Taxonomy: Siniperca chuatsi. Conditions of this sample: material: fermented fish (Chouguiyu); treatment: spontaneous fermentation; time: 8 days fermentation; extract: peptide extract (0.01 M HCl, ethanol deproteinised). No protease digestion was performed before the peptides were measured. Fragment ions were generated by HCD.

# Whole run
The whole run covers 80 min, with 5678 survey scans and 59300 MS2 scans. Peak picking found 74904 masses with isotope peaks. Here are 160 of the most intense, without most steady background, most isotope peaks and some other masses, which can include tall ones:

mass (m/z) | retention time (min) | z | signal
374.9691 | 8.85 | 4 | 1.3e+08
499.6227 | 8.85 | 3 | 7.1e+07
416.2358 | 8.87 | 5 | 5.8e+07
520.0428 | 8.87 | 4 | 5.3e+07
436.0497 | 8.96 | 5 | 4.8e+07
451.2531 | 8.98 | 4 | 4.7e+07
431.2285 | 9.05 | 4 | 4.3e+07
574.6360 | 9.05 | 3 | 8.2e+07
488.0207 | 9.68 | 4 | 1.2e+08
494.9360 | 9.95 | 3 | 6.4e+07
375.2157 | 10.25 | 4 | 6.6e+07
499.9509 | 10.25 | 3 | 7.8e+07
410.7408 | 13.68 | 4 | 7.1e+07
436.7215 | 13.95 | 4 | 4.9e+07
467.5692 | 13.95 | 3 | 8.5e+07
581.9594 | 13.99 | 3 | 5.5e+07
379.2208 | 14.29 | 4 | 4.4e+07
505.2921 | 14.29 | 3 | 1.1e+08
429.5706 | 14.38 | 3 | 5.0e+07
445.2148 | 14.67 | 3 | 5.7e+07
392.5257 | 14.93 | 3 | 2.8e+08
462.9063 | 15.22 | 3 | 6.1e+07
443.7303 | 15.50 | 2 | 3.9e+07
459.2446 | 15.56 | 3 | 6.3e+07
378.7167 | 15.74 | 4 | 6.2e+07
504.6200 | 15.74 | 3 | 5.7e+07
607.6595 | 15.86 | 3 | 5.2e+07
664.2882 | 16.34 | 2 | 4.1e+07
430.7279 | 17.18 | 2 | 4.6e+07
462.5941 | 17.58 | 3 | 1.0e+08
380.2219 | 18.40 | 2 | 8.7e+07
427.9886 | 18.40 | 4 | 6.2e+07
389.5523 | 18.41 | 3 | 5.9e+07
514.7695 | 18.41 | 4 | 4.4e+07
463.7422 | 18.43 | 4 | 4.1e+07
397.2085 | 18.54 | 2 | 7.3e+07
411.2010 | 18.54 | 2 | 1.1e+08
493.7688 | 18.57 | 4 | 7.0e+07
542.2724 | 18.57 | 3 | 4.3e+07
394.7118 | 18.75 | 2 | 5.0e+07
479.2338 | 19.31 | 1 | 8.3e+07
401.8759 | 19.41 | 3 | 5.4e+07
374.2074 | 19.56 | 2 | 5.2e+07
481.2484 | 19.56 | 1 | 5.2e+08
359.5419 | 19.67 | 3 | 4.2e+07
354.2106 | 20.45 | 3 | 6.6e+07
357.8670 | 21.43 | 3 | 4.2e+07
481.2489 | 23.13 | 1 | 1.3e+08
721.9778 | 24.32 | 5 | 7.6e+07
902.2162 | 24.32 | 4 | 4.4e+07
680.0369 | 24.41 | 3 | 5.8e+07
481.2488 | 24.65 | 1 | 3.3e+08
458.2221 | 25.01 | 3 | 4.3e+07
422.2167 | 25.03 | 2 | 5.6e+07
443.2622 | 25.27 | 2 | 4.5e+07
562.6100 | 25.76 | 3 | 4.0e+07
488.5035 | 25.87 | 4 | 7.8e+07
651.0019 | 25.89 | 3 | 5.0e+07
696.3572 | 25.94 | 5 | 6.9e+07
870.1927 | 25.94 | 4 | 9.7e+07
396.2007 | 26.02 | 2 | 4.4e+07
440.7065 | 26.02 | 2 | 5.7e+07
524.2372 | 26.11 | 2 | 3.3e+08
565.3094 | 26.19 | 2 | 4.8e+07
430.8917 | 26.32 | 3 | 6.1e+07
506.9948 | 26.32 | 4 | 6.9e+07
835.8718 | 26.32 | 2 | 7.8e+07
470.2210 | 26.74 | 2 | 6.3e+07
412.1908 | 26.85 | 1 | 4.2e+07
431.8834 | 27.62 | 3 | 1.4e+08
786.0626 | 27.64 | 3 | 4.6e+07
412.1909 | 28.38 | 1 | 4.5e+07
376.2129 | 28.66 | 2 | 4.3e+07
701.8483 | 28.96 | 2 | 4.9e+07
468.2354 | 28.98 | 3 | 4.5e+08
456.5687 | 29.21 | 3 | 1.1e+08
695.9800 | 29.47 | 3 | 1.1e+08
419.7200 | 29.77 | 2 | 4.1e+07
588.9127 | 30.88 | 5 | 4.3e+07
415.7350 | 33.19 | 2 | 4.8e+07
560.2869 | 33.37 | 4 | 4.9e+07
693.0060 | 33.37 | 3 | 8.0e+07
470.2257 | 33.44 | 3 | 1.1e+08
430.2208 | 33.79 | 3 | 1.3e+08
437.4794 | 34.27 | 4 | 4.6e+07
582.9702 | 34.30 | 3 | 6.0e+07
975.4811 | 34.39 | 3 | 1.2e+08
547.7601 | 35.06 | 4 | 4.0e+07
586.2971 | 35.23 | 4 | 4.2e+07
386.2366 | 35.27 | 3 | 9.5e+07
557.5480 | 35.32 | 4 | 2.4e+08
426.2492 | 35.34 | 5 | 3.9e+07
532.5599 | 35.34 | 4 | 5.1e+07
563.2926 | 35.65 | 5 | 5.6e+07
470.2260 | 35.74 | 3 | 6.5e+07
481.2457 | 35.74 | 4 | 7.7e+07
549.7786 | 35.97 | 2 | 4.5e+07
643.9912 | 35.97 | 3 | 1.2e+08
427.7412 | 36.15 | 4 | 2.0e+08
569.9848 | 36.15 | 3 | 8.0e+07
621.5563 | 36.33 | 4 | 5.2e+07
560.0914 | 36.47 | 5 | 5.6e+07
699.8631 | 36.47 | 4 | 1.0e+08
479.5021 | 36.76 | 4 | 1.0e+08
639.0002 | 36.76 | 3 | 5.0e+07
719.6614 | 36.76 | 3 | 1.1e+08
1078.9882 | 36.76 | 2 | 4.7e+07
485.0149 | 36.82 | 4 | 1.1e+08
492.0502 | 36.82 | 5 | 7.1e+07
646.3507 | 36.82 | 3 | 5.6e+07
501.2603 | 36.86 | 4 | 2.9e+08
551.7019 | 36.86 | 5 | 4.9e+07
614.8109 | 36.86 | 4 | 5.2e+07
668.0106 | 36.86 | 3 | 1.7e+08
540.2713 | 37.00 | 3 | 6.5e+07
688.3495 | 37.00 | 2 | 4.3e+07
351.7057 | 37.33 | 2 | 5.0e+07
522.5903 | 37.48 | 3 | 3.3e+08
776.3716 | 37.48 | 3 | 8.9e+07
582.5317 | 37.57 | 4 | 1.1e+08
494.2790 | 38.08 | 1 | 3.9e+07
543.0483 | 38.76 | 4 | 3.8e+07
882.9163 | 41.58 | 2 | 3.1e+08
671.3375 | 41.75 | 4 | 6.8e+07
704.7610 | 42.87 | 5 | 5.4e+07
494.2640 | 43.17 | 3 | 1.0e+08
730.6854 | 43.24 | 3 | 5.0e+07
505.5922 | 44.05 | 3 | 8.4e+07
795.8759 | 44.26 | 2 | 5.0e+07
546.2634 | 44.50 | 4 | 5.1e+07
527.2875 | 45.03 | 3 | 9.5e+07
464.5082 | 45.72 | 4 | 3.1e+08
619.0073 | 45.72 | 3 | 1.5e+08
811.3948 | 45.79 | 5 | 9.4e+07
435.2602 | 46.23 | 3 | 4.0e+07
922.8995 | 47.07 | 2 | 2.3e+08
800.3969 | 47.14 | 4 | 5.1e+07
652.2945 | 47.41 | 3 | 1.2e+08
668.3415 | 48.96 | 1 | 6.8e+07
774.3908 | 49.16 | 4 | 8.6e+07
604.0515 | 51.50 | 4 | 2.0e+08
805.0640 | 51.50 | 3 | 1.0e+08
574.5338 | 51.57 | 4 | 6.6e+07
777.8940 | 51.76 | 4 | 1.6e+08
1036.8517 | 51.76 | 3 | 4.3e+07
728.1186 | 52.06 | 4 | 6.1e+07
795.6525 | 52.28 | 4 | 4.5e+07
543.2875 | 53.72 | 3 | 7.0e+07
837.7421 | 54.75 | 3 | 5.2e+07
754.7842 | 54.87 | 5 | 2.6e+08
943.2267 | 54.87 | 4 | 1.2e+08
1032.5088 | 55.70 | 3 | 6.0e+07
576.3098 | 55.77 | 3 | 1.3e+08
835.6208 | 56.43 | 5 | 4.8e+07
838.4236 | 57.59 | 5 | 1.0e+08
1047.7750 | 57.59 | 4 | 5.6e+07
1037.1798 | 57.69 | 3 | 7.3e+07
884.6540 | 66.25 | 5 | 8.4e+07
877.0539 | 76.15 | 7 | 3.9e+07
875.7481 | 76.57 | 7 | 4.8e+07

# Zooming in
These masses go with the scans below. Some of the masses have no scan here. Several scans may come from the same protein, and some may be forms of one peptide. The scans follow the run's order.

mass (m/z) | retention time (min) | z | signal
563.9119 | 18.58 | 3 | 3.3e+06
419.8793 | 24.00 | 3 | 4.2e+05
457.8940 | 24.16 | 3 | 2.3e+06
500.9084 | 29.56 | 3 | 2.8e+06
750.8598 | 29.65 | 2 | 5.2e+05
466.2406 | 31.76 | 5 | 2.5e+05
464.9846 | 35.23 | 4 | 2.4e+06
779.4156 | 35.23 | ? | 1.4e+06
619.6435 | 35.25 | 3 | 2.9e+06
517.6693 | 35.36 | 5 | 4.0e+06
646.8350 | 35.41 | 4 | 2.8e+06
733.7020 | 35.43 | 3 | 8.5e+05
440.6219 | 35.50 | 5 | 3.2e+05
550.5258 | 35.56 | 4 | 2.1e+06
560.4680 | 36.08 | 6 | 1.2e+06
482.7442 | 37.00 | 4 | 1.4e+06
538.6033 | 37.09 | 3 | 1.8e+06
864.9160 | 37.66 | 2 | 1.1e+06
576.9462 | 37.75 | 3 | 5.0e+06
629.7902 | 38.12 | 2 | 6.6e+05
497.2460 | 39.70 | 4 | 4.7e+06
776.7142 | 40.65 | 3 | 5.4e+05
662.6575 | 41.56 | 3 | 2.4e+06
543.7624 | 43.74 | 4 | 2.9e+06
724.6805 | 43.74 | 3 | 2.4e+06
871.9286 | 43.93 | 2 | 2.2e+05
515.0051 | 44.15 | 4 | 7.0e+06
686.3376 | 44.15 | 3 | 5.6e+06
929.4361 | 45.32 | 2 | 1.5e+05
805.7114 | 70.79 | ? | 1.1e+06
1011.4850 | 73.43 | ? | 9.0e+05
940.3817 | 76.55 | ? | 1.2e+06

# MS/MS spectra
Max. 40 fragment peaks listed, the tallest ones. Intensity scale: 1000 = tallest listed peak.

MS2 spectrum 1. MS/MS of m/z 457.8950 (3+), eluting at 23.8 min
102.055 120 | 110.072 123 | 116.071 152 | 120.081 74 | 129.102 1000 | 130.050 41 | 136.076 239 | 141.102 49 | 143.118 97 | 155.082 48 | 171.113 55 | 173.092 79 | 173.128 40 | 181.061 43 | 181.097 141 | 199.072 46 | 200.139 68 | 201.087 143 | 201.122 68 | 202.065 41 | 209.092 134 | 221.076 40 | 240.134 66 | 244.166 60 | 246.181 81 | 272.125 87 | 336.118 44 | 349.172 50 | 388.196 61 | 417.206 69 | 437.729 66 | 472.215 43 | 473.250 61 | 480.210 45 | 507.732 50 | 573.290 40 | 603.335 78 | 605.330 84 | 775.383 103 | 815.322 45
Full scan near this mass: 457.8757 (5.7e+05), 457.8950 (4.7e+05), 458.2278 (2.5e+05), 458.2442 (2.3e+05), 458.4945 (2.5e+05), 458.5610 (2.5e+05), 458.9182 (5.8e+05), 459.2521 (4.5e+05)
Call: EPAEAVGDWRKN - 90%
Ion assignments: 209.092 = b2-H2O, 102.055 = a1, 775.383 = y6, 603.335 = y4, 437.729 = y7++, 388.196 = y6++, 473.250 = y8++, 480.210 = b5-H2O, 573.290 = y10++

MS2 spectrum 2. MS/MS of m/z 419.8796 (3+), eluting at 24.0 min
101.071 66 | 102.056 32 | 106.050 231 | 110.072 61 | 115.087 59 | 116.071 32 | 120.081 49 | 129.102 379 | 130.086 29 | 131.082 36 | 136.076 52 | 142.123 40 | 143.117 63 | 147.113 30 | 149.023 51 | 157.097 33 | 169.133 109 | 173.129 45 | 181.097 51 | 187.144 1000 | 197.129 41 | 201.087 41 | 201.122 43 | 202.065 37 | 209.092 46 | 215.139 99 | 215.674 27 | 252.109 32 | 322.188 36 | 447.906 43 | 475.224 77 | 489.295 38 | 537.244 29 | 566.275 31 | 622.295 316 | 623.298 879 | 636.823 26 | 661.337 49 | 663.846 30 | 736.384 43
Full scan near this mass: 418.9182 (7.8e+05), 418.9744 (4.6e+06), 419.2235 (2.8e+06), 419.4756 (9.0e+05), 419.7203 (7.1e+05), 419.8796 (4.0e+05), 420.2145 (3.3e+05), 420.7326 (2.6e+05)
Call: EPAEAVGDWRK - 90%
Ion assignments: 129.102 = y1-H2O, 661.337 = y5, 209.092 = b2-H2O, 489.295 = y3, 102.056 = a1, 147.113 = y1, 130.086 = y1-NH3

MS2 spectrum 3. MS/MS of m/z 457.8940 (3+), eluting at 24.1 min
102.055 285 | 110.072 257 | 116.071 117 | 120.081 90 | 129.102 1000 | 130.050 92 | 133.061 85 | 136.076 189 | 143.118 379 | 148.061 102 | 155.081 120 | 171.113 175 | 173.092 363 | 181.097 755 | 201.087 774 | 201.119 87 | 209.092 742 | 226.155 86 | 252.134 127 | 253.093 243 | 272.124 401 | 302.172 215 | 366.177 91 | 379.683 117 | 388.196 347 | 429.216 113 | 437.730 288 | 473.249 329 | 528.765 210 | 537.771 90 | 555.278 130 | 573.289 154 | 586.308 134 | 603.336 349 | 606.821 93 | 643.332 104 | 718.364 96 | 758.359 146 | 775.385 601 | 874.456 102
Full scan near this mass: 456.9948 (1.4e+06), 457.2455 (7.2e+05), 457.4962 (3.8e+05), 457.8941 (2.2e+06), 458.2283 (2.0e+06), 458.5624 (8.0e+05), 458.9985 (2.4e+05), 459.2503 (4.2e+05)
The same precursor as scan 1 and at about the same time. The peaks in common include scan 1's y4, y6, y6++, y7++, y8++ and y10++.
Call: EPAEAVGDWRKN - 99%
Ion assignments: 201.087 = AE internal, 209.092 = b2-H2O, 775.385 = y6, 272.124 = AEA internal, 143.118 = AV-CO internal, 173.092 = AE-CO internal, 603.336 = y4, 388.196 = y6++, 473.249 = y8++, 437.730 = y7++, 102.055 = a1, 302.172 = y4++, 528.765 = y9-H2O++, 171.113 = AV internal, 573.289 = y10++, 758.359 = y6-NH3, 586.308 = y4-NH3, 379.683 = y6-NH3++, 429.216 = y7-NH3++, 874.456 = y7, 718.364 = y5, 537.771 = y9++, 133.061 = y1

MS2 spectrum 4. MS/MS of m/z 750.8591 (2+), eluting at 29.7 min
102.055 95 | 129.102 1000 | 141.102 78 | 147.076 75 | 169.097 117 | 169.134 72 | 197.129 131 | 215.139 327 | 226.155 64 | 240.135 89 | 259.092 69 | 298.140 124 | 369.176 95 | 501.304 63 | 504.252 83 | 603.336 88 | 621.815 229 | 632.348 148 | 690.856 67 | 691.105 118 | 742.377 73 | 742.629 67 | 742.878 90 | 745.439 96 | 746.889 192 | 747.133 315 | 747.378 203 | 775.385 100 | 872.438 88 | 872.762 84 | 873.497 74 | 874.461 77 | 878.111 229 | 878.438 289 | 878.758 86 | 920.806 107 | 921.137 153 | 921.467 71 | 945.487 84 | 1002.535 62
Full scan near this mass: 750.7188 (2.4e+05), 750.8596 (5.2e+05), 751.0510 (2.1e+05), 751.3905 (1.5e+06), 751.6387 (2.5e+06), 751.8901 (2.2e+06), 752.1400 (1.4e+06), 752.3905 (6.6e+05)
Relative to scan 3, the neutral mass is about 129.04 Da heavier. The peaks in common include scan 3's y4, y6 and y7.
Call: EEPAEAVGDWRKN - 90%
Ion assignments: 621.815 = y11++, 775.385 = y6, 102.055 = a1, 603.336 = y4, 945.487 = y8, 874.461 = y7, 259.092 = b2

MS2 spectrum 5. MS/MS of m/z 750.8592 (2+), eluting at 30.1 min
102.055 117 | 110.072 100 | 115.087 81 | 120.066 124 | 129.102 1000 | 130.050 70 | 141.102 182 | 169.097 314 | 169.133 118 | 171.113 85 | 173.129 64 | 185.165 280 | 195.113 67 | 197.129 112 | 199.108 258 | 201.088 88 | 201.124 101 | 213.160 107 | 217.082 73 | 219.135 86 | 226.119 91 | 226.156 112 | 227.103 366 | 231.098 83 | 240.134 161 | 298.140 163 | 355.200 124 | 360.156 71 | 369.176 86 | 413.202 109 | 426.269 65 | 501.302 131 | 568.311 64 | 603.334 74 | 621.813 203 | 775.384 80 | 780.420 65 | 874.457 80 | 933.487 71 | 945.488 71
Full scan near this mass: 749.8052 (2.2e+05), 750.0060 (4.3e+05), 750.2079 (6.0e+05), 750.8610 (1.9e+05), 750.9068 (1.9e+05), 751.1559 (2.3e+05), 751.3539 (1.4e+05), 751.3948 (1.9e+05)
The same precursor as scan 4 and at about the same time. Recurring here: scan 4's y4, y6, y7, y8 and y11++.
Call: EEPAEAVGDWRKN - 90%
Ion assignments: 621.813 = y11++, 102.055 = a1, 231.098 = a2, 775.384 = y6, 874.457 = y7, 603.334 = y4, 945.488 = y8

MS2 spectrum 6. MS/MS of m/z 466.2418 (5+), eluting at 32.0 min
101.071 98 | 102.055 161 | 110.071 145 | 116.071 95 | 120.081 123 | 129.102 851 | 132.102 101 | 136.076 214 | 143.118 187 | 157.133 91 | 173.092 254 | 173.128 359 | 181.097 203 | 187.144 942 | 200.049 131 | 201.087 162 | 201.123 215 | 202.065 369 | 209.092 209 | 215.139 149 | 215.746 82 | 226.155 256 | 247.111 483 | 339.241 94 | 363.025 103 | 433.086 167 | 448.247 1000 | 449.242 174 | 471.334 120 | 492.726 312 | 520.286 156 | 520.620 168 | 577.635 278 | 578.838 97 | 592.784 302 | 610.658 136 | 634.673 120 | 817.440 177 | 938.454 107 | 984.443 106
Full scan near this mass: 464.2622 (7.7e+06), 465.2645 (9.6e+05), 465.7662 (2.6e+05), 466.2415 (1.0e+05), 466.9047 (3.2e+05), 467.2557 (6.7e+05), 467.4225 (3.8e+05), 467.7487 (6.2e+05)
Call: EPAEAVGDWRKNIEDKADRK - 55%
Ion assignments: 129.102 = y1-H2O, 577.635 = y14+++, 209.092 = b2-H2O, 520.620 = y12+++ isotope, 102.055 = a1, 520.286 = y12+++, 610.658 = y15+++

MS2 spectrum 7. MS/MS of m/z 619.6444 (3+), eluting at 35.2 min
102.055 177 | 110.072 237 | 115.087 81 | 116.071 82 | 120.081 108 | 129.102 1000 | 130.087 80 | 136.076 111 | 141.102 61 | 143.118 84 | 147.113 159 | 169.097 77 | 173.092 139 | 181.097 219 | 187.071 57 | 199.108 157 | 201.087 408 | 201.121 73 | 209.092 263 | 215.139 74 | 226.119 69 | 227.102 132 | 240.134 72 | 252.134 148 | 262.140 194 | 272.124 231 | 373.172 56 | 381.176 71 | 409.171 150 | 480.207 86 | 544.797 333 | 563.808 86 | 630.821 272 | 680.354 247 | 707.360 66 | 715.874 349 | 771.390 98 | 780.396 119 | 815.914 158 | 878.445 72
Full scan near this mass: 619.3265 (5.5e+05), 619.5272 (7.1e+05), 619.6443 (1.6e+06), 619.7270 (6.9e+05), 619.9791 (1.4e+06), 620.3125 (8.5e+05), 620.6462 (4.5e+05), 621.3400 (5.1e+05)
Compared with scan 1, this peptide measures about 485.25 Da heavier. Moved by the same mass, divided by the ion's charge: scan 1's y6++ to 630.821 (y10++ here), y7++ to 680.354 (y11++ here), y8++ to 715.874 (y12++ here), y10++ to 815.914 (y14++ here).
Call: EPAEAVGDWRKNIEDK - 99%
Ion assignments: 129.102 = y1-H2O, 201.087 = AE internal, 715.874 = y12++, 544.797 = y8++, 630.821 = y10++, 209.092 = b2-H2O, 680.354 = y11++, 272.124 = AEA internal, 262.140 = y2, 102.055 = a1, 147.113 = y1, 815.914 = y14++, 199.108 = a2, 409.171 = b4-H2O, 173.092 = AE-CO internal, 227.102 = b2, 780.396 = y13++, 771.390 = y13-H2O++, 480.207 = b5-H2O, 130.087 = y1-NH3, 169.097 = PA internal, 707.360 = y12-NH3++, 141.102 = PA-CO internal, 373.172 = y3-H2O

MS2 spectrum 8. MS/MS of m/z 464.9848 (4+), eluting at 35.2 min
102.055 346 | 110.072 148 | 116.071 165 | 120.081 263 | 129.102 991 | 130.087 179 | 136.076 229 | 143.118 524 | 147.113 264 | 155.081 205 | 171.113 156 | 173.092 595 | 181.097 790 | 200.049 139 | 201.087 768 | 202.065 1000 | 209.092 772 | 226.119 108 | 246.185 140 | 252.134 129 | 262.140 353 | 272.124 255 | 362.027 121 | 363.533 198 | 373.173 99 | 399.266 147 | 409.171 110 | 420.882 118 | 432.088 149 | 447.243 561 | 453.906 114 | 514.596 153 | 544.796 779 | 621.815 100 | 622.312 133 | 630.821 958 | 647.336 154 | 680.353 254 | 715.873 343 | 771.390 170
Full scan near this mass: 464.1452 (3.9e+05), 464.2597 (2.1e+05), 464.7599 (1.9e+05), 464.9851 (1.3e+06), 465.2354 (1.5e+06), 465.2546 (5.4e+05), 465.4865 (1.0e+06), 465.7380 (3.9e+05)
The same neutral mass as scan 7, in a different charge state and at about the same time. The peaks in common include that scan's y1, y2, y8++, y10++, y11++ and y12++.
Call: EPAEAVGDWRKNIEDK - 90%
Ion assignments: 129.102 = y1-H2O, 630.821 = y10++, 544.796 = y8++, 209.092 = b2-H2O, 201.087 = AE internal, 173.092 = AE-CO internal, 143.118 = AV-CO internal, 262.140 = y2, 102.055 = a1, 715.873 = y12++, 147.113 = y1, 272.124 = AEA internal, 680.353 = y11++, 363.533 = y8+++, 130.087 = y1-NH3, 771.390 = y13-H2O++, 171.113 = AV internal, 622.312 = y10-NH3++, 420.882 = y10+++, 453.906 = y11+++, 409.171 = b4-H2O, 621.815 = y10-H2O++, 373.173 = y3-H2O

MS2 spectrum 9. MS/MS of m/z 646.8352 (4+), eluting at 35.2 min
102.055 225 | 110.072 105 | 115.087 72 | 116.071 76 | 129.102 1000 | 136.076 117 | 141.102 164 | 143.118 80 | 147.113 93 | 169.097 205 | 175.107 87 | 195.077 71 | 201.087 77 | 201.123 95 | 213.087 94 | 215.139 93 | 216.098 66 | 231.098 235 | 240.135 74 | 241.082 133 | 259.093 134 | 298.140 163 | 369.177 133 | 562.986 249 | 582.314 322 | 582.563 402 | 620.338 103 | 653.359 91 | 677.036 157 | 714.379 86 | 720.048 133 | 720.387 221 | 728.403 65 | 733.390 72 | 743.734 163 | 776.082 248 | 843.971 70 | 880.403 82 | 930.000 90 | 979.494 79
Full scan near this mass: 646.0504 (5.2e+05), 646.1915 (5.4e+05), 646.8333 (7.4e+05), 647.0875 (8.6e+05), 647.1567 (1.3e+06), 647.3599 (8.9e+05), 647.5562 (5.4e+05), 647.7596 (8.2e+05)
Call: EEPAEAVGDWRKNIEDKADRKK - 90%
Ion assignments: 129.102 = y1-H2O, 582.563 = y20++++ isotope, 582.314 = y20++++, 562.986 = y13+++, 776.082 = y20+++, 231.098 = a2, 102.055 = a1, 720.387 = y18+++ isotope, 298.140 = EPA internal, 743.734 = y19+++, 677.036 = y17+++, 259.093 = b2, 369.177 = PAEA internal, 241.082 = b2-H2O, 720.048 = y18+++, 620.338 = y15+++, 147.113 = y1, 653.359 = y16+++, 930.000 = y15++, 843.971 = y13++

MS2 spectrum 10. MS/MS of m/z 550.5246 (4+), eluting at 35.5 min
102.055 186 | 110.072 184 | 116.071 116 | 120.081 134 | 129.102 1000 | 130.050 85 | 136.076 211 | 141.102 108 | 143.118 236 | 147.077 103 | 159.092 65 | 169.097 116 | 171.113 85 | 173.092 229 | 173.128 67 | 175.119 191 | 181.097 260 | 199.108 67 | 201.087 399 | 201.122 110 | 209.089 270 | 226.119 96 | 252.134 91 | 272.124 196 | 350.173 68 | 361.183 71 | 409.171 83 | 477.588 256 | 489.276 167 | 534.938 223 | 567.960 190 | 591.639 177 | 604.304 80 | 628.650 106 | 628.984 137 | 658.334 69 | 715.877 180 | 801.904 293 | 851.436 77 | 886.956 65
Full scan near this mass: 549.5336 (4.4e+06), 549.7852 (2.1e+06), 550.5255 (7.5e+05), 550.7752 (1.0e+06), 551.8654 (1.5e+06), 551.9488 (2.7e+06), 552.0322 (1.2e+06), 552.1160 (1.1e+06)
Compared with scan 7, the neutral mass is about 342.16 Da heavier. Moved by the same mass, divided by the ion's charge: scan 7's y1 to 489.276 (y4 here), y2 to 604.304 (y5 here), y8++ to 715.877 (y11++ here), y10++ to 801.904 (y13++ here), y11++ to 851.436 (y14++ here).
Call: EPAEAVGDWRKNIEDKADR - 99%
Ion assignments: 201.087 = AE internal, 801.904 = y13++, 209.089 = b2-H2O, 181.097 = y3++, 477.588 = y11+++, 143.118 = AV-CO internal, 173.092 = AE-CO internal, 534.938 = y13+++, 272.124 = AEA internal, 175.119 = y1, 567.960 = y14+++, 102.055 = a1, 715.877 = y11++, 591.639 = y15+++, 489.276 = y4, 169.097 = PA internal, 141.102 = PA-CO internal, 171.113 = AV internal, 409.171 = b4-H2O, 604.304 = y5, 851.436 = y14++, 361.183 = y3, 658.334 = y17+++, 199.108 = a2, 159.092 = imm. W, 886.956 = y15++

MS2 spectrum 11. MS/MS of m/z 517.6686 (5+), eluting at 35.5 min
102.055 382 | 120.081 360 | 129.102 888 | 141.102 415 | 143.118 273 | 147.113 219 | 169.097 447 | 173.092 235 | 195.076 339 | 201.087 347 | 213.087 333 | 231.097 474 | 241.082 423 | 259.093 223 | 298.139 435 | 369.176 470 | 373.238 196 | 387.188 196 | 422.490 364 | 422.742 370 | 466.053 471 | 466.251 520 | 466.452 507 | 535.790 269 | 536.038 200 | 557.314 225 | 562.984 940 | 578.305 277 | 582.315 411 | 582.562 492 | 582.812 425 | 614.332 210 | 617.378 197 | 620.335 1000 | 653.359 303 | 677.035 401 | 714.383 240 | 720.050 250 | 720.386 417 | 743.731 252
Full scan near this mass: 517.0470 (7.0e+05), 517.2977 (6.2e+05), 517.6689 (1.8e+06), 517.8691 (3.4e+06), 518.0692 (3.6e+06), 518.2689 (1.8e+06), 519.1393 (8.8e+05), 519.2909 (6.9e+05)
The same neutral mass as scan 9, in a different charge state and at about the same time. Recurring here: scan 9's b2, y1, y13+++, y15+++, y16+++, y17+++, y18+++ and y19+++.
Call: EEPAEAVGDWRKNIEDKADRKK - 85%
Ion assignments: 620.335 = y15+++, 562.984 = y13+++, 129.102 = y1-H2O, 466.251 = y20^5 isotope, 466.452 = y20^5 2nd isotope, 231.097 = a2, 466.053 = y20^5, 369.176 = PAEA internal, 298.139 = EPA internal, 241.082 = b2-H2O, 720.386 = y18+++ isotope, 677.035 = y17+++, 102.055 = a1, 653.359 = y16+++, 743.731 = y19+++, 720.050 = y18+++, 259.093 = b2, 147.113 = y1, 617.378 = y5, 373.238 = y6++

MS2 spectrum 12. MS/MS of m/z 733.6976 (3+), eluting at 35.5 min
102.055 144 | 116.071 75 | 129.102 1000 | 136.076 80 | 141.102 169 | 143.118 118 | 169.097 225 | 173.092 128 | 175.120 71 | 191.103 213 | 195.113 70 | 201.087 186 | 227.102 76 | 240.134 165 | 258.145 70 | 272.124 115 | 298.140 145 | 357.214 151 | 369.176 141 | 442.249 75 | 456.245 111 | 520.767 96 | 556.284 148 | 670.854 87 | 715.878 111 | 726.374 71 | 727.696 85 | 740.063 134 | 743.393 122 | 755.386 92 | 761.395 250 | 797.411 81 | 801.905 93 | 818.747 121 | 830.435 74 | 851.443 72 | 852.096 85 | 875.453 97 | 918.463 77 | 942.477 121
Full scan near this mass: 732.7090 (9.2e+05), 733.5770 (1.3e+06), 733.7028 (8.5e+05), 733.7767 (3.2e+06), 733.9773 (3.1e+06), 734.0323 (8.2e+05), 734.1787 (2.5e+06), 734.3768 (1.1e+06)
Same neutral mass as scan 10, in a different charge state and at about the same time. Shared peaks include that scan's y1, y11++, y13++ and y14++.
Call: EPAEAVGDWRKNIEDKADR - 90%
Ion assignments: 298.140 = b3, 102.055 = a1, 942.477 = y8-H2O, 715.878 = y11++, 801.905 = y13++, 727.696 = precursor-H2O+++, 227.102 = b2, 851.443 = y14++, 175.120 = y1

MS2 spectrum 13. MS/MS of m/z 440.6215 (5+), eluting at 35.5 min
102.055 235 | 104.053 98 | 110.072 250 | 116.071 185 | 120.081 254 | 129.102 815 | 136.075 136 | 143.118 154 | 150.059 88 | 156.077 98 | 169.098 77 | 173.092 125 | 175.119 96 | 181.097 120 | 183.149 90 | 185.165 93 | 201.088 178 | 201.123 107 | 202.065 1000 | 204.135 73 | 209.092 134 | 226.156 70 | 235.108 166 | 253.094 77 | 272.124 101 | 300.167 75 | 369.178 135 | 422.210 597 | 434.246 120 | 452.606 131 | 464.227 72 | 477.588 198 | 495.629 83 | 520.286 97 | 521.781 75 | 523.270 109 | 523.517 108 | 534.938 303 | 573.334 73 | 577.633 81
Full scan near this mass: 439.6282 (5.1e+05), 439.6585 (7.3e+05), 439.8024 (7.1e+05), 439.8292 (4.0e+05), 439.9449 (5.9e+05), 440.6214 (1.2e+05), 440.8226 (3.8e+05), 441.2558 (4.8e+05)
The same neutral mass as scan 10, in a different charge state and at about the same time. The peaks in common include scan 10's y1, y3++, y11+++ and y13+++.
Call: EPAEAVGDWRKNIEDKADR - 60%
Ion assignments: 534.938 = y13+++, 102.055 = a1, 477.588 = y11+++, 209.092 = b2-H2O, 181.097 = y3++, 175.119 = y1

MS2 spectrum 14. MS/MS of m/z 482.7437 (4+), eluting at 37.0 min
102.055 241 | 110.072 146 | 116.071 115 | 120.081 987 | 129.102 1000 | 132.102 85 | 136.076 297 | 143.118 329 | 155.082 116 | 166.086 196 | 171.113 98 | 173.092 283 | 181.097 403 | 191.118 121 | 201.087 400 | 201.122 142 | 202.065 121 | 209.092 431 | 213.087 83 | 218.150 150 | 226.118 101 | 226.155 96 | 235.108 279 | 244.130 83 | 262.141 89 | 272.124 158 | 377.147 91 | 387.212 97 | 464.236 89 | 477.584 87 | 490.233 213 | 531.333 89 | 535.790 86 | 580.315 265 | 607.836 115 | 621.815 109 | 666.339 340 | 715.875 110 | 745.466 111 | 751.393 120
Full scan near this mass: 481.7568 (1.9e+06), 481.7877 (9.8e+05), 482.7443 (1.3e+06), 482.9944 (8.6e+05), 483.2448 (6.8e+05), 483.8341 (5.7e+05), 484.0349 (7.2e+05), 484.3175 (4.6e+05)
Compared with scan 7, this peptide measures about 71.03 Da heavier. Moved by the same mass, divided by the ion's charge: scan 7's y1 to 218.150 (y2 here), y8++ to 580.315 (y9++ here), y10++ to 666.339 (y11++ here), y11++ to 715.875 (y12++ here), y12++ to 751.393 (y13++ here).
Call: EPAEAVGDWRKNIEDKA - 90%
Ion assignments: 209.092 = b2-H2O, 666.339 = y11++, 580.315 = y9++, 102.055 = a1, 272.124 = AEA internal, 218.150 = y2, 201.122 = y2-NH3, 751.393 = y13++, 715.875 = y12++, 387.212 = y9+++, 477.584 = y12+++

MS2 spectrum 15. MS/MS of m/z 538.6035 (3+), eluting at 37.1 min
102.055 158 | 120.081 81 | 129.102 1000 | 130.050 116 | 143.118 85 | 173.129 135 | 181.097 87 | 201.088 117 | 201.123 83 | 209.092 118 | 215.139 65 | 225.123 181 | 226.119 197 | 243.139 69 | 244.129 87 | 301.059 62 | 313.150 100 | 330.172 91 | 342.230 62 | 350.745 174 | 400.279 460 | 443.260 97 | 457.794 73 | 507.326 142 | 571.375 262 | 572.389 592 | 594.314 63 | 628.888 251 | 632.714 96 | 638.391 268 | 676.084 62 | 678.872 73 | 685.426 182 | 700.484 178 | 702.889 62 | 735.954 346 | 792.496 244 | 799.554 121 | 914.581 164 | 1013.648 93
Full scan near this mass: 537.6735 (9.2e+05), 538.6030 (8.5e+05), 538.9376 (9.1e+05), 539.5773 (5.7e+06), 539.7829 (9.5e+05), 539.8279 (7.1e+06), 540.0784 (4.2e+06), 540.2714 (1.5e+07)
Call: EPAEAVGDWRKNIE - 60%
Ion assignments: 102.055 = a1, 209.092 = b2-H2O, 130.050 = y1-H2O, 243.139 = y4-H2O++, 594.314 = y10++

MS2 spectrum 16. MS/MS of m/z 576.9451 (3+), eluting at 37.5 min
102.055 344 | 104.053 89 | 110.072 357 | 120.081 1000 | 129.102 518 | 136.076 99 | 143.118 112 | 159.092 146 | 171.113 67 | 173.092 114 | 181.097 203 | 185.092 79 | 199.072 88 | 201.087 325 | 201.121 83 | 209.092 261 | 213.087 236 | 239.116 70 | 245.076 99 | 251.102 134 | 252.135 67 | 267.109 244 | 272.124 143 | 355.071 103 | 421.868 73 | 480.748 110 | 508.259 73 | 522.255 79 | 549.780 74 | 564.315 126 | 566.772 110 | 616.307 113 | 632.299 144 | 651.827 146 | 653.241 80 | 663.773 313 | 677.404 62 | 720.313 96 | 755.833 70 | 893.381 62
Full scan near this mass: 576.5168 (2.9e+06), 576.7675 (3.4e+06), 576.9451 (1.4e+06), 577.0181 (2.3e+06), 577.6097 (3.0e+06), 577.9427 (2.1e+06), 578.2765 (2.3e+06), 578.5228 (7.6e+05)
Against scan 8, the neutral mass is about 128.10 Da lighter. Shifted by that mass, divided by the ion's charge: scan 8's y8++ to 480.748 (y7++ here), y10++ to 566.772 (y9++ here), y11++ to 616.307 (y10++ here), y12++ to 651.827 (y11++ here).
Call: EPAEAVGDWRKNIED - 90%
Ion assignments: 102.055 = a1, 209.092 = b2-H2O, 651.827 = y11++, 159.092 = imm. W, 616.307 = y10++, 480.748 = y7++, 566.772 = y9++, 245.076 = y2-H2O

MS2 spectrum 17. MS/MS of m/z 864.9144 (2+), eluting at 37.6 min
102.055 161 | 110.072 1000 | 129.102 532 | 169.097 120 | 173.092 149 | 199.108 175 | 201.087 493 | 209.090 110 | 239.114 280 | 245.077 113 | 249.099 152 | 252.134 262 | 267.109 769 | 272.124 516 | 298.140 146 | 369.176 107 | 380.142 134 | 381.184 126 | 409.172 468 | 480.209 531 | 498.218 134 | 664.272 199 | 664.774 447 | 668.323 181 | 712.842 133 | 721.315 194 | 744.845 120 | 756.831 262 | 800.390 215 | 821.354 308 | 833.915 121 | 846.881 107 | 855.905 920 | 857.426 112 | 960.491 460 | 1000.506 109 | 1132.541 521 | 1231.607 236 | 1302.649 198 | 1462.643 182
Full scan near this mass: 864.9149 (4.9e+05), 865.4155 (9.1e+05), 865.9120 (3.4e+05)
Relative to scan 3, this peptide measures about 357.15 Da heavier. Shifted by that mass: that scan's y4 to 960.491 (y7 here), y6 to 1132.541 (y9 here), y7 to 1231.607 (y10 here).
Call: EPAEAVGDWRKNIED - 90%
Ion assignments: 855.905 = precursor-H2O++, 480.209 = b5-H2O, 1132.541 = y9, 272.124 = AEA internal, 409.172 = b4-H2O, 960.491 = y7, 1231.607 = y10, 800.390 = y14++, 1302.649 = y11, 668.323 = b12-H2O++, 199.108 = a2, 102.055 = a1, 298.140 = b3, 498.218 = b5, 245.077 = y2-H2O, 209.090 = b2-H2O, 369.176 = PAEA internal

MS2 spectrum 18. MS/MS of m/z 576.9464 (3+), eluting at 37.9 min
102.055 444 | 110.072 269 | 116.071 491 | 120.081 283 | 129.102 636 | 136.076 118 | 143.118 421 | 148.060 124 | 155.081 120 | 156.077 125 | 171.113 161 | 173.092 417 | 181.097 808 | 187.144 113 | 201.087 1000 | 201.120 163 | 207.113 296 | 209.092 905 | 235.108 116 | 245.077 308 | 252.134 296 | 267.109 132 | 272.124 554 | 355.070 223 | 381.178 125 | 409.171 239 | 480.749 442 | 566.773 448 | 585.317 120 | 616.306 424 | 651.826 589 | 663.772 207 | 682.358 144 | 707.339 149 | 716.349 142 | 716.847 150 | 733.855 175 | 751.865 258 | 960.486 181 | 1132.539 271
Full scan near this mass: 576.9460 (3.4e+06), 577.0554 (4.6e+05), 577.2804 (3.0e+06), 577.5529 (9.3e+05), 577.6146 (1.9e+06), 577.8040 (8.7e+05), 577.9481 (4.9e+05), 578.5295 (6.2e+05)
Same precursor as scan 16 and at about the same time. Recurring here: that scan's y7++, y9++, y10++ and y11++.
Call: EPAEAVGDWRKNIED - 90%
Ion assignments: 209.092 = b2-H2O, 651.826 = y11++, 272.124 = AEA internal, 566.773 = y9++, 102.055 = a1, 480.749 = y7++, 616.306 = y10++, 245.077 = y2-H2O, 1132.539 = y9, 751.865 = y13++, 409.171 = b4-H2O, 960.486 = y7, 716.847 = y12++ isotope, 707.339 = y12-H2O++, 716.349 = y12++

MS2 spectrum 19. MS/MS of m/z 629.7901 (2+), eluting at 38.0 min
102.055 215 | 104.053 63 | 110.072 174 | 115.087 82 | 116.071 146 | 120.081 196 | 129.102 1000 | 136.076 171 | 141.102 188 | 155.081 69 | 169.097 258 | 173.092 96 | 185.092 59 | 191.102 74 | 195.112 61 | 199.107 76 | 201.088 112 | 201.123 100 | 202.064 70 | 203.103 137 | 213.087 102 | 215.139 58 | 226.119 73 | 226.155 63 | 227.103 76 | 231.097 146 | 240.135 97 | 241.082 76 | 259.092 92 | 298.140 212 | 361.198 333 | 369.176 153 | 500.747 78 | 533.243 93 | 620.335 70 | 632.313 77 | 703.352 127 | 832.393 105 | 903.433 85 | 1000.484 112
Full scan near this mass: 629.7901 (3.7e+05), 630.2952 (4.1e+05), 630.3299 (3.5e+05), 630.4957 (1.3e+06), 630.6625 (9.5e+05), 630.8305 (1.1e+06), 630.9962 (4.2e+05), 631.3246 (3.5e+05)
Relative to scan 4, this peptide measures about 242.14 Da lighter. The peaks in common include that scan's b2. Shifted by that mass, divided by the ion's charge: scan 4's y4 to 361.198 (y2 here), y6 to 533.243 (y4 here), y7 to 632.313 (y5 here), y8 to 703.352 (y6 here), y11++ to 500.747 (y9++ here).
Call: EEPAEAVGDWR - 99%
Ion assignments: 361.198 = y2, 102.055 = a1, 298.140 = EPA internal, 369.176 = PAEA internal, 231.097 = a2, 703.352 = y6, 1000.484 = y9, 832.393 = y7, 533.243 = y4, 259.092 = b2, 903.433 = y8, 500.747 = y9++, 632.313 = y5, 241.082 = b2-H2O

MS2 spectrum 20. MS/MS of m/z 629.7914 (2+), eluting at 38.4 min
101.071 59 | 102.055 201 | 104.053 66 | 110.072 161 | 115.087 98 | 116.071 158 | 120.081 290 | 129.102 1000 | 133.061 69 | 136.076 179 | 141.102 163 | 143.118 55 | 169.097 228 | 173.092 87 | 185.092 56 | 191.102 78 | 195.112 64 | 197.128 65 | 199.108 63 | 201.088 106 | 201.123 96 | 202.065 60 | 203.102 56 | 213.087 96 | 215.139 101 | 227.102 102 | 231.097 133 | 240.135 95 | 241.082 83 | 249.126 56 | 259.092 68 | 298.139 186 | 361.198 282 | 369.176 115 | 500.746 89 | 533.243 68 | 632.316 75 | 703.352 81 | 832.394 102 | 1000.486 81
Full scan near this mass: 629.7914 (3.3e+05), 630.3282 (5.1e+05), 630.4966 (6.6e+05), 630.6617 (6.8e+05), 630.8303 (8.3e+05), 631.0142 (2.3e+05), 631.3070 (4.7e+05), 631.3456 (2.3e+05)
The same precursor as scan 19 and at about the same time. Recurring here: that scan's b2, y2, y4, y5, y6, y7, y9 and y9++.
Call: EEPAEAVGDWR - 99%
Ion assignments: 361.198 = y2, 102.055 = a1, 298.139 = EPA internal, 231.097 = a2, 369.176 = PAEA internal, 832.394 = y7, 500.746 = y9++, 241.082 = b2-H2O, 1000.486 = y9, 703.352 = y6, 632.316 = y5, 533.243 = y4, 259.092 = b2

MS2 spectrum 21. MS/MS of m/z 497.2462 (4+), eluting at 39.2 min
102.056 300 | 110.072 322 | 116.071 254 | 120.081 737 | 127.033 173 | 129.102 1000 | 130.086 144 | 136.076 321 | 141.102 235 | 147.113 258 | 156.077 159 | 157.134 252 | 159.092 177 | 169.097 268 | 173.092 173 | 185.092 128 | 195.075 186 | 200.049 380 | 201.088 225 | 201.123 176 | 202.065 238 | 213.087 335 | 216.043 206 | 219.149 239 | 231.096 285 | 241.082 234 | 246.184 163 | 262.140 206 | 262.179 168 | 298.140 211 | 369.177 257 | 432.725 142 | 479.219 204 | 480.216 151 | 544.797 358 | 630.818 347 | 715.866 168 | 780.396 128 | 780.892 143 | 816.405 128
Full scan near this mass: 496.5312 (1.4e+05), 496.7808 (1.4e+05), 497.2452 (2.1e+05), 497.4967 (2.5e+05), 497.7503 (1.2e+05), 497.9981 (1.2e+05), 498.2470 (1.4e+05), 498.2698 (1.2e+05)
Compared with scan 7, the neutral mass is about 129.04 Da heavier. Recurring here: scan 7's y1, y2, y8++, y10++ and y13++.
Call: EEPAEAVGDWRKNIEDK - 90%
Ion assignments: 129.102 = y1-H2O, 544.797 = y8++, 630.818 = y10++, 102.056 = a1, 231.096 = a2, 147.113 = y1, 369.177 = PAEA internal, 241.082 = b2-H2O, 298.140 = EPA internal, 262.140 = y2, 159.092 = imm. W, 130.086 = y1-NH3, 780.892 = y13++ isotope, 432.725 = y15++++, 780.396 = y13++

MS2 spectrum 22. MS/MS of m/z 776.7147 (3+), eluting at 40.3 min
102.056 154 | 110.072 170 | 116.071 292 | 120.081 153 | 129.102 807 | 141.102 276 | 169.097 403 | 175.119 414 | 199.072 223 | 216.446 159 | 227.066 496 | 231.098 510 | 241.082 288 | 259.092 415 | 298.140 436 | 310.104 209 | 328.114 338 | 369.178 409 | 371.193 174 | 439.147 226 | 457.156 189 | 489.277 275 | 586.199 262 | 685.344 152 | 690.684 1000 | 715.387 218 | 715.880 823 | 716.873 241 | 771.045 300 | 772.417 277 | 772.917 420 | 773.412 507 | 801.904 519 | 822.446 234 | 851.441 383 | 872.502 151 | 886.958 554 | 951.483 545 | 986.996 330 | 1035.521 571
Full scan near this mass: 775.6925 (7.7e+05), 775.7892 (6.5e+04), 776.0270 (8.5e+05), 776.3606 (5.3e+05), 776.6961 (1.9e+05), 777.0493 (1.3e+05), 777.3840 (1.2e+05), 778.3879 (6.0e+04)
Relative to scan 12, this peptide measures about 129.05 Da heavier. Shared peaks include that scan's y1, y11++, y13++ and y14++.
Call: EEPAEAVGDWRKNIEDKADR - 90%
Ion assignments: 690.684 = y18+++, 715.880 = y11++, 1035.521 = y18++, 886.958 = y15++, 951.483 = y16++, 801.904 = y13++, 231.098 = a2, 298.140 = EPA internal, 259.092 = b2, 175.119 = y1, 369.178 = PAEA internal, 169.097 = PA internal, 851.441 = y14++, 986.996 = y17++, 771.045 = precursor-NH3+++, 241.082 = b2-H2O, 141.102 = PA-CO internal, 489.277 = y4, 371.193 = AEAV internal, 102.056 = a1

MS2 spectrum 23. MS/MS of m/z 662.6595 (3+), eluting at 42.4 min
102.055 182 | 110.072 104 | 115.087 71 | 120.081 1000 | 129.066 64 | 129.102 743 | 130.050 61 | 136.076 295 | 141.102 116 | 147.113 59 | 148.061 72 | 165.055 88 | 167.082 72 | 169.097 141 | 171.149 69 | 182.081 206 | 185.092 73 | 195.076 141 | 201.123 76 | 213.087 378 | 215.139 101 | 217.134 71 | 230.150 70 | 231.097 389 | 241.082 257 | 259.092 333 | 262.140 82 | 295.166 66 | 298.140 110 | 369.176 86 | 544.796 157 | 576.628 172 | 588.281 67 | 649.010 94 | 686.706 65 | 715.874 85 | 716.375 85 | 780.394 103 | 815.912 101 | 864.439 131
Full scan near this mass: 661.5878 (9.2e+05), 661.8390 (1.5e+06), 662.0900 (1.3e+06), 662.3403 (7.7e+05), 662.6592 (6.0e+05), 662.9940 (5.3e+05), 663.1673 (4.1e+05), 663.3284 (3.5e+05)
The same neutral mass as scan 21, at another charge, but 3 min later. Shared peaks include scan 21's y1, y2, y8++ and y13++.
Call: EEPAEAVGDWRKNIEDK - 90%
Ion assignments: 129.102 = y1-H2O, 231.097 = a2, 259.092 = b2, 241.082 = b2-H2O, 102.055 = a1, 576.628 = y15+++, 544.796 = y8++, 864.439 = y15++, 298.140 = EPA internal, 780.394 = y13++, 815.912 = y14++, 369.176 = PAEA internal, 716.375 = y12++ isotope, 715.874 = y12++, 262.140 = y2, 147.113 = y1

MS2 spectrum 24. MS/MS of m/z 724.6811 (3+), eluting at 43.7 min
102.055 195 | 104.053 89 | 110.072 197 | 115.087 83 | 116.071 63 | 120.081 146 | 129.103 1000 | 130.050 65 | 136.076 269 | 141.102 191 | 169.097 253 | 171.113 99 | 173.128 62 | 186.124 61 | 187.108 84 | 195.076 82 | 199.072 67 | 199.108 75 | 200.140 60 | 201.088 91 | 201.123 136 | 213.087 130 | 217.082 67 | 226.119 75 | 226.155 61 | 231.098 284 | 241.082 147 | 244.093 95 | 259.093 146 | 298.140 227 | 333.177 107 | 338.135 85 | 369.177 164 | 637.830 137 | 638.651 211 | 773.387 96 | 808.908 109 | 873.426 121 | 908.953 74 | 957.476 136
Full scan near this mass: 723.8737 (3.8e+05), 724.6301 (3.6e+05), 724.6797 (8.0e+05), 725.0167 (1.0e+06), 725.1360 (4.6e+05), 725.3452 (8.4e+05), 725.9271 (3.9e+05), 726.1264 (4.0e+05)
Against scan 22, this peptide measures about 156.10 Da lighter. Shared peaks include that scan's b2. Shifted by that mass, divided by the ion's charge: that scan's y4 to 333.177 (y3 here), y11++ to 637.830 (y10++ here), y14++ to 773.387 (y13++ here), y15++ to 808.908 (y14++ here), y16++ to 873.426 (y15++ here).
Call: EEPAEAVGDWRKNIEDKAD - 90%
Ion assignments: 231.098 = a2, 298.140 = EPA internal, 638.651 = y17+++, 102.055 = a1, 369.177 = PAEA internal, 241.082 = b2-H2O, 259.093 = b2, 637.830 = y10++, 957.476 = y17++, 873.426 = y15++, 808.908 = y14++, 333.177 = y3, 773.387 = y13++, 338.135 = b3-H2O, 908.953 = y16++

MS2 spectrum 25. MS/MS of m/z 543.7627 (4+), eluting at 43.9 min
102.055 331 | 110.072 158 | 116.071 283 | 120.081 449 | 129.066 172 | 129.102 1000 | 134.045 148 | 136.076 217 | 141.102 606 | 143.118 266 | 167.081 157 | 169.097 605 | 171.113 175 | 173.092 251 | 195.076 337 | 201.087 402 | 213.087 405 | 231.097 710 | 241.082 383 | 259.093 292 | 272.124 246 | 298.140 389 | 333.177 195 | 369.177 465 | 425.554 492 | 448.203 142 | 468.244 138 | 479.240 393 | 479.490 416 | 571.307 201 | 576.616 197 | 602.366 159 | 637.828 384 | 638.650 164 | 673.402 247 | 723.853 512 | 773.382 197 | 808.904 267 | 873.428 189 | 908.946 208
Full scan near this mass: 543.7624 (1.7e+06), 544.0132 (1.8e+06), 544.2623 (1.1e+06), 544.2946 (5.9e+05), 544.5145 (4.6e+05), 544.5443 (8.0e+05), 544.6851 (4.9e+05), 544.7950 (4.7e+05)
Same neutral mass as scan 24, at another charge and at about the same time. Shared peaks include that scan's b2, y3, y10++, y13++, y14++, y15++, y16++ and y17+++.
Call: EEPAEAVGDWRKNIEDKAD - 99%
Ion assignments: 231.097 = a2, 723.853 = y12++, 425.554 = y10+++, 369.177 = PAEA internal, 479.490 = y17++++ isotope, 479.240 = y17++++, 298.140 = EPA internal, 637.828 = y10++, 241.082 = b2-H2O, 102.055 = a1, 259.093 = b2, 808.904 = y14++, 272.124 = AEA internal, 908.946 = y16++, 773.382 = y13++, 333.177 = y3, 873.428 = y15++, 638.650 = y17+++, 134.045 = y1, 448.203 = y4, 468.244 = PAEAV internal

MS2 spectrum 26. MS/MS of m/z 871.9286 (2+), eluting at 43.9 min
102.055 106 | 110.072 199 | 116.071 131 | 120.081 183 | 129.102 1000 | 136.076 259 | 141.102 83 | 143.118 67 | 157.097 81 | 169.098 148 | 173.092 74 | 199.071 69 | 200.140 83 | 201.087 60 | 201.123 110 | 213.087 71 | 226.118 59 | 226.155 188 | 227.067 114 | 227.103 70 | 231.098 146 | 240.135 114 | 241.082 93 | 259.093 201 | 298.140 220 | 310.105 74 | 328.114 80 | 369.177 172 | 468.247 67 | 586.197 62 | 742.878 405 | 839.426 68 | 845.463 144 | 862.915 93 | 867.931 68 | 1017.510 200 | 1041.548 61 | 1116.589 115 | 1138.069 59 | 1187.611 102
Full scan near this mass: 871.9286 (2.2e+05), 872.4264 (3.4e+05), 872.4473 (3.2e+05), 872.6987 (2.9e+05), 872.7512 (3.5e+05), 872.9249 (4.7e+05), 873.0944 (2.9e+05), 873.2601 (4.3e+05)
Relative to scan 5, the neutral mass is about 242.14 Da heavier. Moved by the same mass, divided by the ion's charge: scan 5's y4 to 845.463 (y6 here), y6 to 1017.510 (y8 here), y7 to 1116.589 (y9 here), y8 to 1187.611 (y10 here), y11++ to 742.878 (y13++ here).
Call: EEPAEAVGDWRKNIE - 90%
Ion assignments: 742.878 = y13++, 298.140 = EPA internal, 259.093 = b2, 1017.510 = y8, 369.177 = PAEA internal, 231.098 = a2, 845.463 = y6, 1116.589 = y9, 102.055 = a1, 1187.611 = y10, 862.915 = precursor-H2O++, 241.082 = b2-H2O, 468.247 = PAEAV internal

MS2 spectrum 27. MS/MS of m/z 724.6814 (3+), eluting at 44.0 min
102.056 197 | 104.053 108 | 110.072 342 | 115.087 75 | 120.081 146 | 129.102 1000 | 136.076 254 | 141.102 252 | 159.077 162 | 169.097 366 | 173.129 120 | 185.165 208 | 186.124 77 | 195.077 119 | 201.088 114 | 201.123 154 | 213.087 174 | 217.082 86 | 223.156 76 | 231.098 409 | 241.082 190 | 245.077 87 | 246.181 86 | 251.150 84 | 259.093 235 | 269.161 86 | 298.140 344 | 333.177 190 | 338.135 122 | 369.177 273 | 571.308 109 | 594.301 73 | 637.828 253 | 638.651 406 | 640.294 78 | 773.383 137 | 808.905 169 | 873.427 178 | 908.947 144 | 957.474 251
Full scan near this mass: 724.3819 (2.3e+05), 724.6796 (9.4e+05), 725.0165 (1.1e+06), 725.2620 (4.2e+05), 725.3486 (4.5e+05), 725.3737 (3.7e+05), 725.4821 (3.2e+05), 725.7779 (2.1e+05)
The same neutral mass as scan 25, in a different charge state and at about the same time. The peaks in common include that scan's b2, y3, y10++, y13++, y14++, y15++, y16++ and y17+++.
Call: EEPAEAVGDWRKNIEDKAD - 90%
Ion assignments: 231.098 = a2, 638.651 = y17+++, 298.140 = EPA internal, 369.177 = PAEA internal, 637.828 = y10++, 957.474 = y17++, 259.093 = b2, 102.056 = a1, 241.082 = b2-H2O, 333.177 = y3, 873.427 = y15++, 808.905 = y14++, 908.947 = y16++, 773.383 = y13++, 338.135 = b3-H2O

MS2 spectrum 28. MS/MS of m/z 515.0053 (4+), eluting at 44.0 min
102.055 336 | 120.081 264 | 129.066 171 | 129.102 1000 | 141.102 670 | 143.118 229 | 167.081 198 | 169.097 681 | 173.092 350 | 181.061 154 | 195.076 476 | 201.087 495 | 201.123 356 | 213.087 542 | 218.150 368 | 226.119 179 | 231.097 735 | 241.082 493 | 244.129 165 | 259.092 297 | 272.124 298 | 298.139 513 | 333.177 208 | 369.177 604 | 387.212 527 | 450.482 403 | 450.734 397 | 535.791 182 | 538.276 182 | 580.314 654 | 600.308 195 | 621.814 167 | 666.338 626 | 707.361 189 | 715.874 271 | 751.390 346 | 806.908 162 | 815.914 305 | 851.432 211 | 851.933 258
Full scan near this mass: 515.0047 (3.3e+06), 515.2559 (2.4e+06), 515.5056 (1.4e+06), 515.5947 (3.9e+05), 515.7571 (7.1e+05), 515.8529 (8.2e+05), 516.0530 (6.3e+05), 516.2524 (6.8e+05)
Compared with scan 23, this peptide measures about 71.04 Da heavier. The peaks in common include scan 23's b2. Moved by the same mass, divided by the ion's charge: that scan's y1 to 218.150 (y2 here), y2 to 333.177 (y3 here), y8++ to 580.314 (y9++ here), y12++ to 751.390 (y13++ here), y13++ to 815.914 (y14++ here).
Call: EEPAEAVGDWRKNIEDKA - 99%
Ion assignments: 231.097 = a2, 169.097 = PA internal, 141.102 = PA-CO internal, 580.314 = y9++, 666.338 = y11++, 369.177 = PAEA internal, 387.212 = y9+++, 298.139 = EPA internal, 201.087 = AE internal, 241.082 = b2-H2O, 450.482 = y16++++, 450.734 = y16++++ isotope, 218.150 = y2, 201.123 = y2-NH3, 173.092 = AE-CO internal, 751.390 = y13++, 102.055 = a1, 815.914 = y14++, 272.124 = AEA internal, 259.092 = b2, 715.874 = y12++, 851.933 = y15++ isotope, 851.432 = y15++, 333.177 = y3, 600.308 = y16+++, 707.361 = y12-NH3++, 244.129 = DK internal, 806.908 = y14-H2O++

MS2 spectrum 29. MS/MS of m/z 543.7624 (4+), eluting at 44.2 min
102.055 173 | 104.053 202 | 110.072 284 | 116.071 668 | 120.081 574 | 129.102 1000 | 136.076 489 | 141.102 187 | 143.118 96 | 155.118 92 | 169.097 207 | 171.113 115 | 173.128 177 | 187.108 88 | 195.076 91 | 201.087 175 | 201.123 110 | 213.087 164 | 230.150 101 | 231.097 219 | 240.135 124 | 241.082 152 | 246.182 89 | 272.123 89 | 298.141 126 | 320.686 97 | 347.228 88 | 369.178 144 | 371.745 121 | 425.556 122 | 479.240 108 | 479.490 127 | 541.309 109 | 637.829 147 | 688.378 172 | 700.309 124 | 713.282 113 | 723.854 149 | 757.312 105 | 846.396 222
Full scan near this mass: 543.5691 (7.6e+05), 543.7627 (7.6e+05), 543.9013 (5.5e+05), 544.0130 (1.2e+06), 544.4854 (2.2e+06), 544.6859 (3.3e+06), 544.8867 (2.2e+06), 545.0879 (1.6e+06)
The same precursor as scan 25 and at about the same time. The peaks in common include scan 25's y10++, y10+++, y12++ and y17++++.
Call: EEPAEAVGDWRKNIEDKAD - 60%
Ion assignments: 231.097 = a2, 102.055 = a1, 241.082 = b2-H2O, 723.854 = y12++, 637.829 = y10++, 479.490 = y17++++ isotope, 425.556 = y10+++, 479.240 = y17++++

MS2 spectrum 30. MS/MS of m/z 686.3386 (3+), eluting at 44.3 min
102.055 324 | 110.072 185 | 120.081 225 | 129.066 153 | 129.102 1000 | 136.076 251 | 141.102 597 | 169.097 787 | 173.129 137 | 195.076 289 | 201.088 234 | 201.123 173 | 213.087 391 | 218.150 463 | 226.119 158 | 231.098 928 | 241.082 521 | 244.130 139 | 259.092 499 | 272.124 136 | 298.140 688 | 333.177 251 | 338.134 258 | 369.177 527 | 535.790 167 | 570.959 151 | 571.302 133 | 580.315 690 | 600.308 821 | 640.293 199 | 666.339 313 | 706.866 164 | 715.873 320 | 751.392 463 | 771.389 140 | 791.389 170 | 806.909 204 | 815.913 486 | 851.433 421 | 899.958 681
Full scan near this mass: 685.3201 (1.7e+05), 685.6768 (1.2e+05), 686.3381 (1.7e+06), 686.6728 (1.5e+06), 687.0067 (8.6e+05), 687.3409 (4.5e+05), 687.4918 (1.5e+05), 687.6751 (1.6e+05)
The same neutral mass as scan 28, at another charge and at about the same time. Recurring here: that scan's y3, y9++, y11++, y12++, y13++, y14++, y15++ and y16+++.
Call: EEPAEAVGDWRKNIEDKA - 99%
Ion assignments: 231.098 = a2, 600.308 = y16+++, 169.097 = PA internal, 580.315 = y9++, 298.140 = EPA internal, 899.958 = y16++, 141.102 = PA-CO internal, 369.177 = PAEA internal, 241.082 = b2-H2O, 259.092 = b2, 815.913 = y14++, 218.150 = y2, 751.392 = y13++, 851.433 = y15++, 102.055 = a1, 715.873 = y12++, 666.339 = y11++, 338.134 = b3-H2O, 333.177 = y3, 201.088 = AE internal, 806.909 = y14-H2O++, 201.123 = y2-NH3, 706.866 = y12-H2O++, 244.130 = DK internal, 272.124 = AEA internal

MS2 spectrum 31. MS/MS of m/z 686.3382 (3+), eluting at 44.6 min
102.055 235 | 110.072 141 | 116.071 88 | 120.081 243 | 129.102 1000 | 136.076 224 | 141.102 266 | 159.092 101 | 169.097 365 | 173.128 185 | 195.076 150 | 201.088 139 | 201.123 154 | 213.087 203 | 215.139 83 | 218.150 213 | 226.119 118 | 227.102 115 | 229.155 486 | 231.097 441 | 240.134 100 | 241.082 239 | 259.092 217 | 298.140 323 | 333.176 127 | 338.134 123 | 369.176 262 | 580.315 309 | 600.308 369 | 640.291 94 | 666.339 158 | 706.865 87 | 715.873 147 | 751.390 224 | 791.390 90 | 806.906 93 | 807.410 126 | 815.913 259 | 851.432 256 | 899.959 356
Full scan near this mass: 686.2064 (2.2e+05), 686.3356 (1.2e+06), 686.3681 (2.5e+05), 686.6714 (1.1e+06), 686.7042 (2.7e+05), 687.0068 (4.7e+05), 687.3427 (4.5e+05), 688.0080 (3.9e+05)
Same neutral mass as scan 28, in a different charge state. The peaks in common include scan 28's y3, y9++, y11++, y12++, y13++, y14++, y15++ and y16+++.
Call: EEPAEAVGDWRKNIEDKA - 99%
Ion assignments: 231.097 = a2, 600.308 = y16+++, 169.097 = PA internal, 899.959 = y16++, 298.140 = EPA internal, 580.315 = y9++, 141.102 = PA-CO internal, 369.176 = PAEA internal, 815.913 = y14++, 851.432 = y15++, 241.082 = b2-H2O, 102.055 = a1, 751.390 = y13++, 259.092 = b2, 218.150 = y2, 666.339 = y11++, 201.123 = y2-NH3, 715.873 = y12++, 201.088 = AE internal, 333.176 = y3, 807.410 = y14-H2O++ isotope, 338.134 = b3-H2O, 227.102 = EP internal, 159.092 = imm. W, 806.906 = y14-H2O++, 706.865 = y12-H2O++

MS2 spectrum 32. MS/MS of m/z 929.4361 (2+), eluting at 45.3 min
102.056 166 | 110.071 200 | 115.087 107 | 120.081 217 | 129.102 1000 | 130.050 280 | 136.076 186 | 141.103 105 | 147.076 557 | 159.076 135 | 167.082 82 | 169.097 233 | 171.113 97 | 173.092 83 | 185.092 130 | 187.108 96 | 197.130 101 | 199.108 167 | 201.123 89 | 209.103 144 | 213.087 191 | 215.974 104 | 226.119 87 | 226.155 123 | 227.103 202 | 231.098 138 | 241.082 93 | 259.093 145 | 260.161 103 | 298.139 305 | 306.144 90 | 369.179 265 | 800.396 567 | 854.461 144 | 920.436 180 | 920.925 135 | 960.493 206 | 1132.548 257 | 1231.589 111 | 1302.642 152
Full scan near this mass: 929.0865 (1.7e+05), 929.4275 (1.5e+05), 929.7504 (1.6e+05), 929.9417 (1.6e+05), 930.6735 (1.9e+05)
Compared with scan 26, the neutral mass is about 115.02 Da heavier. Recurring here: that scan's b2. Shifted by that mass, divided by the ion's charge: that scan's y6 to 960.493 (y7 here), y8 to 1132.548 (y9 here), y9 to 1231.589 (y10 here), y10 to 1302.642 (y11 here), y13++ to 800.396 (y14++ here).
Call: EEPAEAVGDWRKNIED - 90%
Ion assignments: 800.396 = y14++, 298.139 = EPA internal, 369.179 = PAEA internal, 1132.548 = y9, 960.493 = y7, 920.436 = precursor-H2O++, 102.056 = a1, 1302.642 = y11, 259.093 = b2, 231.098 = a2, 920.925 = precursor-NH3++, 1231.589 = y10, 241.082 = b2-H2O

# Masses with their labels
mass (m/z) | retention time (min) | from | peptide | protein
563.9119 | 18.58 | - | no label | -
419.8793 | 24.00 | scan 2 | EPAEAVGDWRK | Troponin I (B9VJM2)
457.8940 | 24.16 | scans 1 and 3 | EPAEAVGDWRKN | Troponin I (B9VJM2)
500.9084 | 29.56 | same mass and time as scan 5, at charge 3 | EEPAEAVGDWRKN | Troponin I (B9VJM2)
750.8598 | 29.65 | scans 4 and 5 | EEPAEAVGDWRKN | Troponin I (B9VJM2)
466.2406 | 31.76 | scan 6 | EPAEAVGDWRKNIEDKADRK (uncertain) | Troponin I (B9VJM2), if the peptide is right
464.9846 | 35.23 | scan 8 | EPAEAVGDWRKNIEDK | Troponin I (B9VJM2)
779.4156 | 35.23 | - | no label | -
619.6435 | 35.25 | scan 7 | EPAEAVGDWRKNIEDK | Troponin I (B9VJM2)
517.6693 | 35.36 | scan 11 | EEPAEAVGDWRKNIEDKADRKK | Troponin I (B9VJM2)
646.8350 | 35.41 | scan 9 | EEPAEAVGDWRKNIEDKADRKK | Troponin I (B9VJM2)
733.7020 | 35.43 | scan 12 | EPAEAVGDWRKNIEDKADR | Troponin I (B9VJM2)
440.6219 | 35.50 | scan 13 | EPAEAVGDWRKNIEDKADR (uncertain) | Troponin I (B9VJM2), if the peptide is right
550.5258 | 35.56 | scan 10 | EPAEAVGDWRKNIEDKADR | Troponin I (B9VJM2)
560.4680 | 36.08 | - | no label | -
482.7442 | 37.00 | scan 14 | EPAEAVGDWRKNIEDKA | Troponin I (B9VJM2)
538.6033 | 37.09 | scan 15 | EPAEAVGDWRKNIE (uncertain) | Troponin I (B9VJM2), if the peptide is right
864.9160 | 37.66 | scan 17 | EPAEAVGDWRKNIED | Troponin I (B9VJM2)
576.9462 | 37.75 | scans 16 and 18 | EPAEAVGDWRKNIED | Troponin I (B9VJM2)
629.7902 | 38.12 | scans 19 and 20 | EEPAEAVGDWR | Troponin I (B9VJM2)
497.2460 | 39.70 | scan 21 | EEPAEAVGDWRKNIEDK | Troponin I (B9VJM2)
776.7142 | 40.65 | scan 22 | EEPAEAVGDWRKNIEDKADR | Troponin I (B9VJM2)
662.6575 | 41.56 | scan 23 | EEPAEAVGDWRKNIEDK | Troponin I (B9VJM2)
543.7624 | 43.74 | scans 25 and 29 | EEPAEAVGDWRKNIEDKAD | Troponin I (B9VJM2)
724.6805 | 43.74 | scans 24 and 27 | EEPAEAVGDWRKNIEDKAD | Troponin I (B9VJM2)
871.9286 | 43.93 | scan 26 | EEPAEAVGDWRKNIE | Troponin I (B9VJM2)
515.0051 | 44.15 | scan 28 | EEPAEAVGDWRKNIEDKA | Troponin I (B9VJM2)
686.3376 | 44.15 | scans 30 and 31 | EEPAEAVGDWRKNIEDKA | Troponin I (B9VJM2)
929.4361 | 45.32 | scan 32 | EEPAEAVGDWRKNIED | Troponin I (B9VJM2)
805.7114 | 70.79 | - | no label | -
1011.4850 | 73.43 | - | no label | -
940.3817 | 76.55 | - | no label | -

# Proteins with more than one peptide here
- Scans 1, 2, 3, 4, 5, 7, 8, 9, 10, 11, 12, 14, 16, 17, 18, 19, 20, 21, 22, 23, 24, 25, 26, 27, 28, 30, 31 and 32: 15 peptides of Troponin I (B9VJM2, Siniperca chuatsi). These scans cover residues 145-166 of its 171 residues. Scans 6, 13, 15 and 29 may belong here too.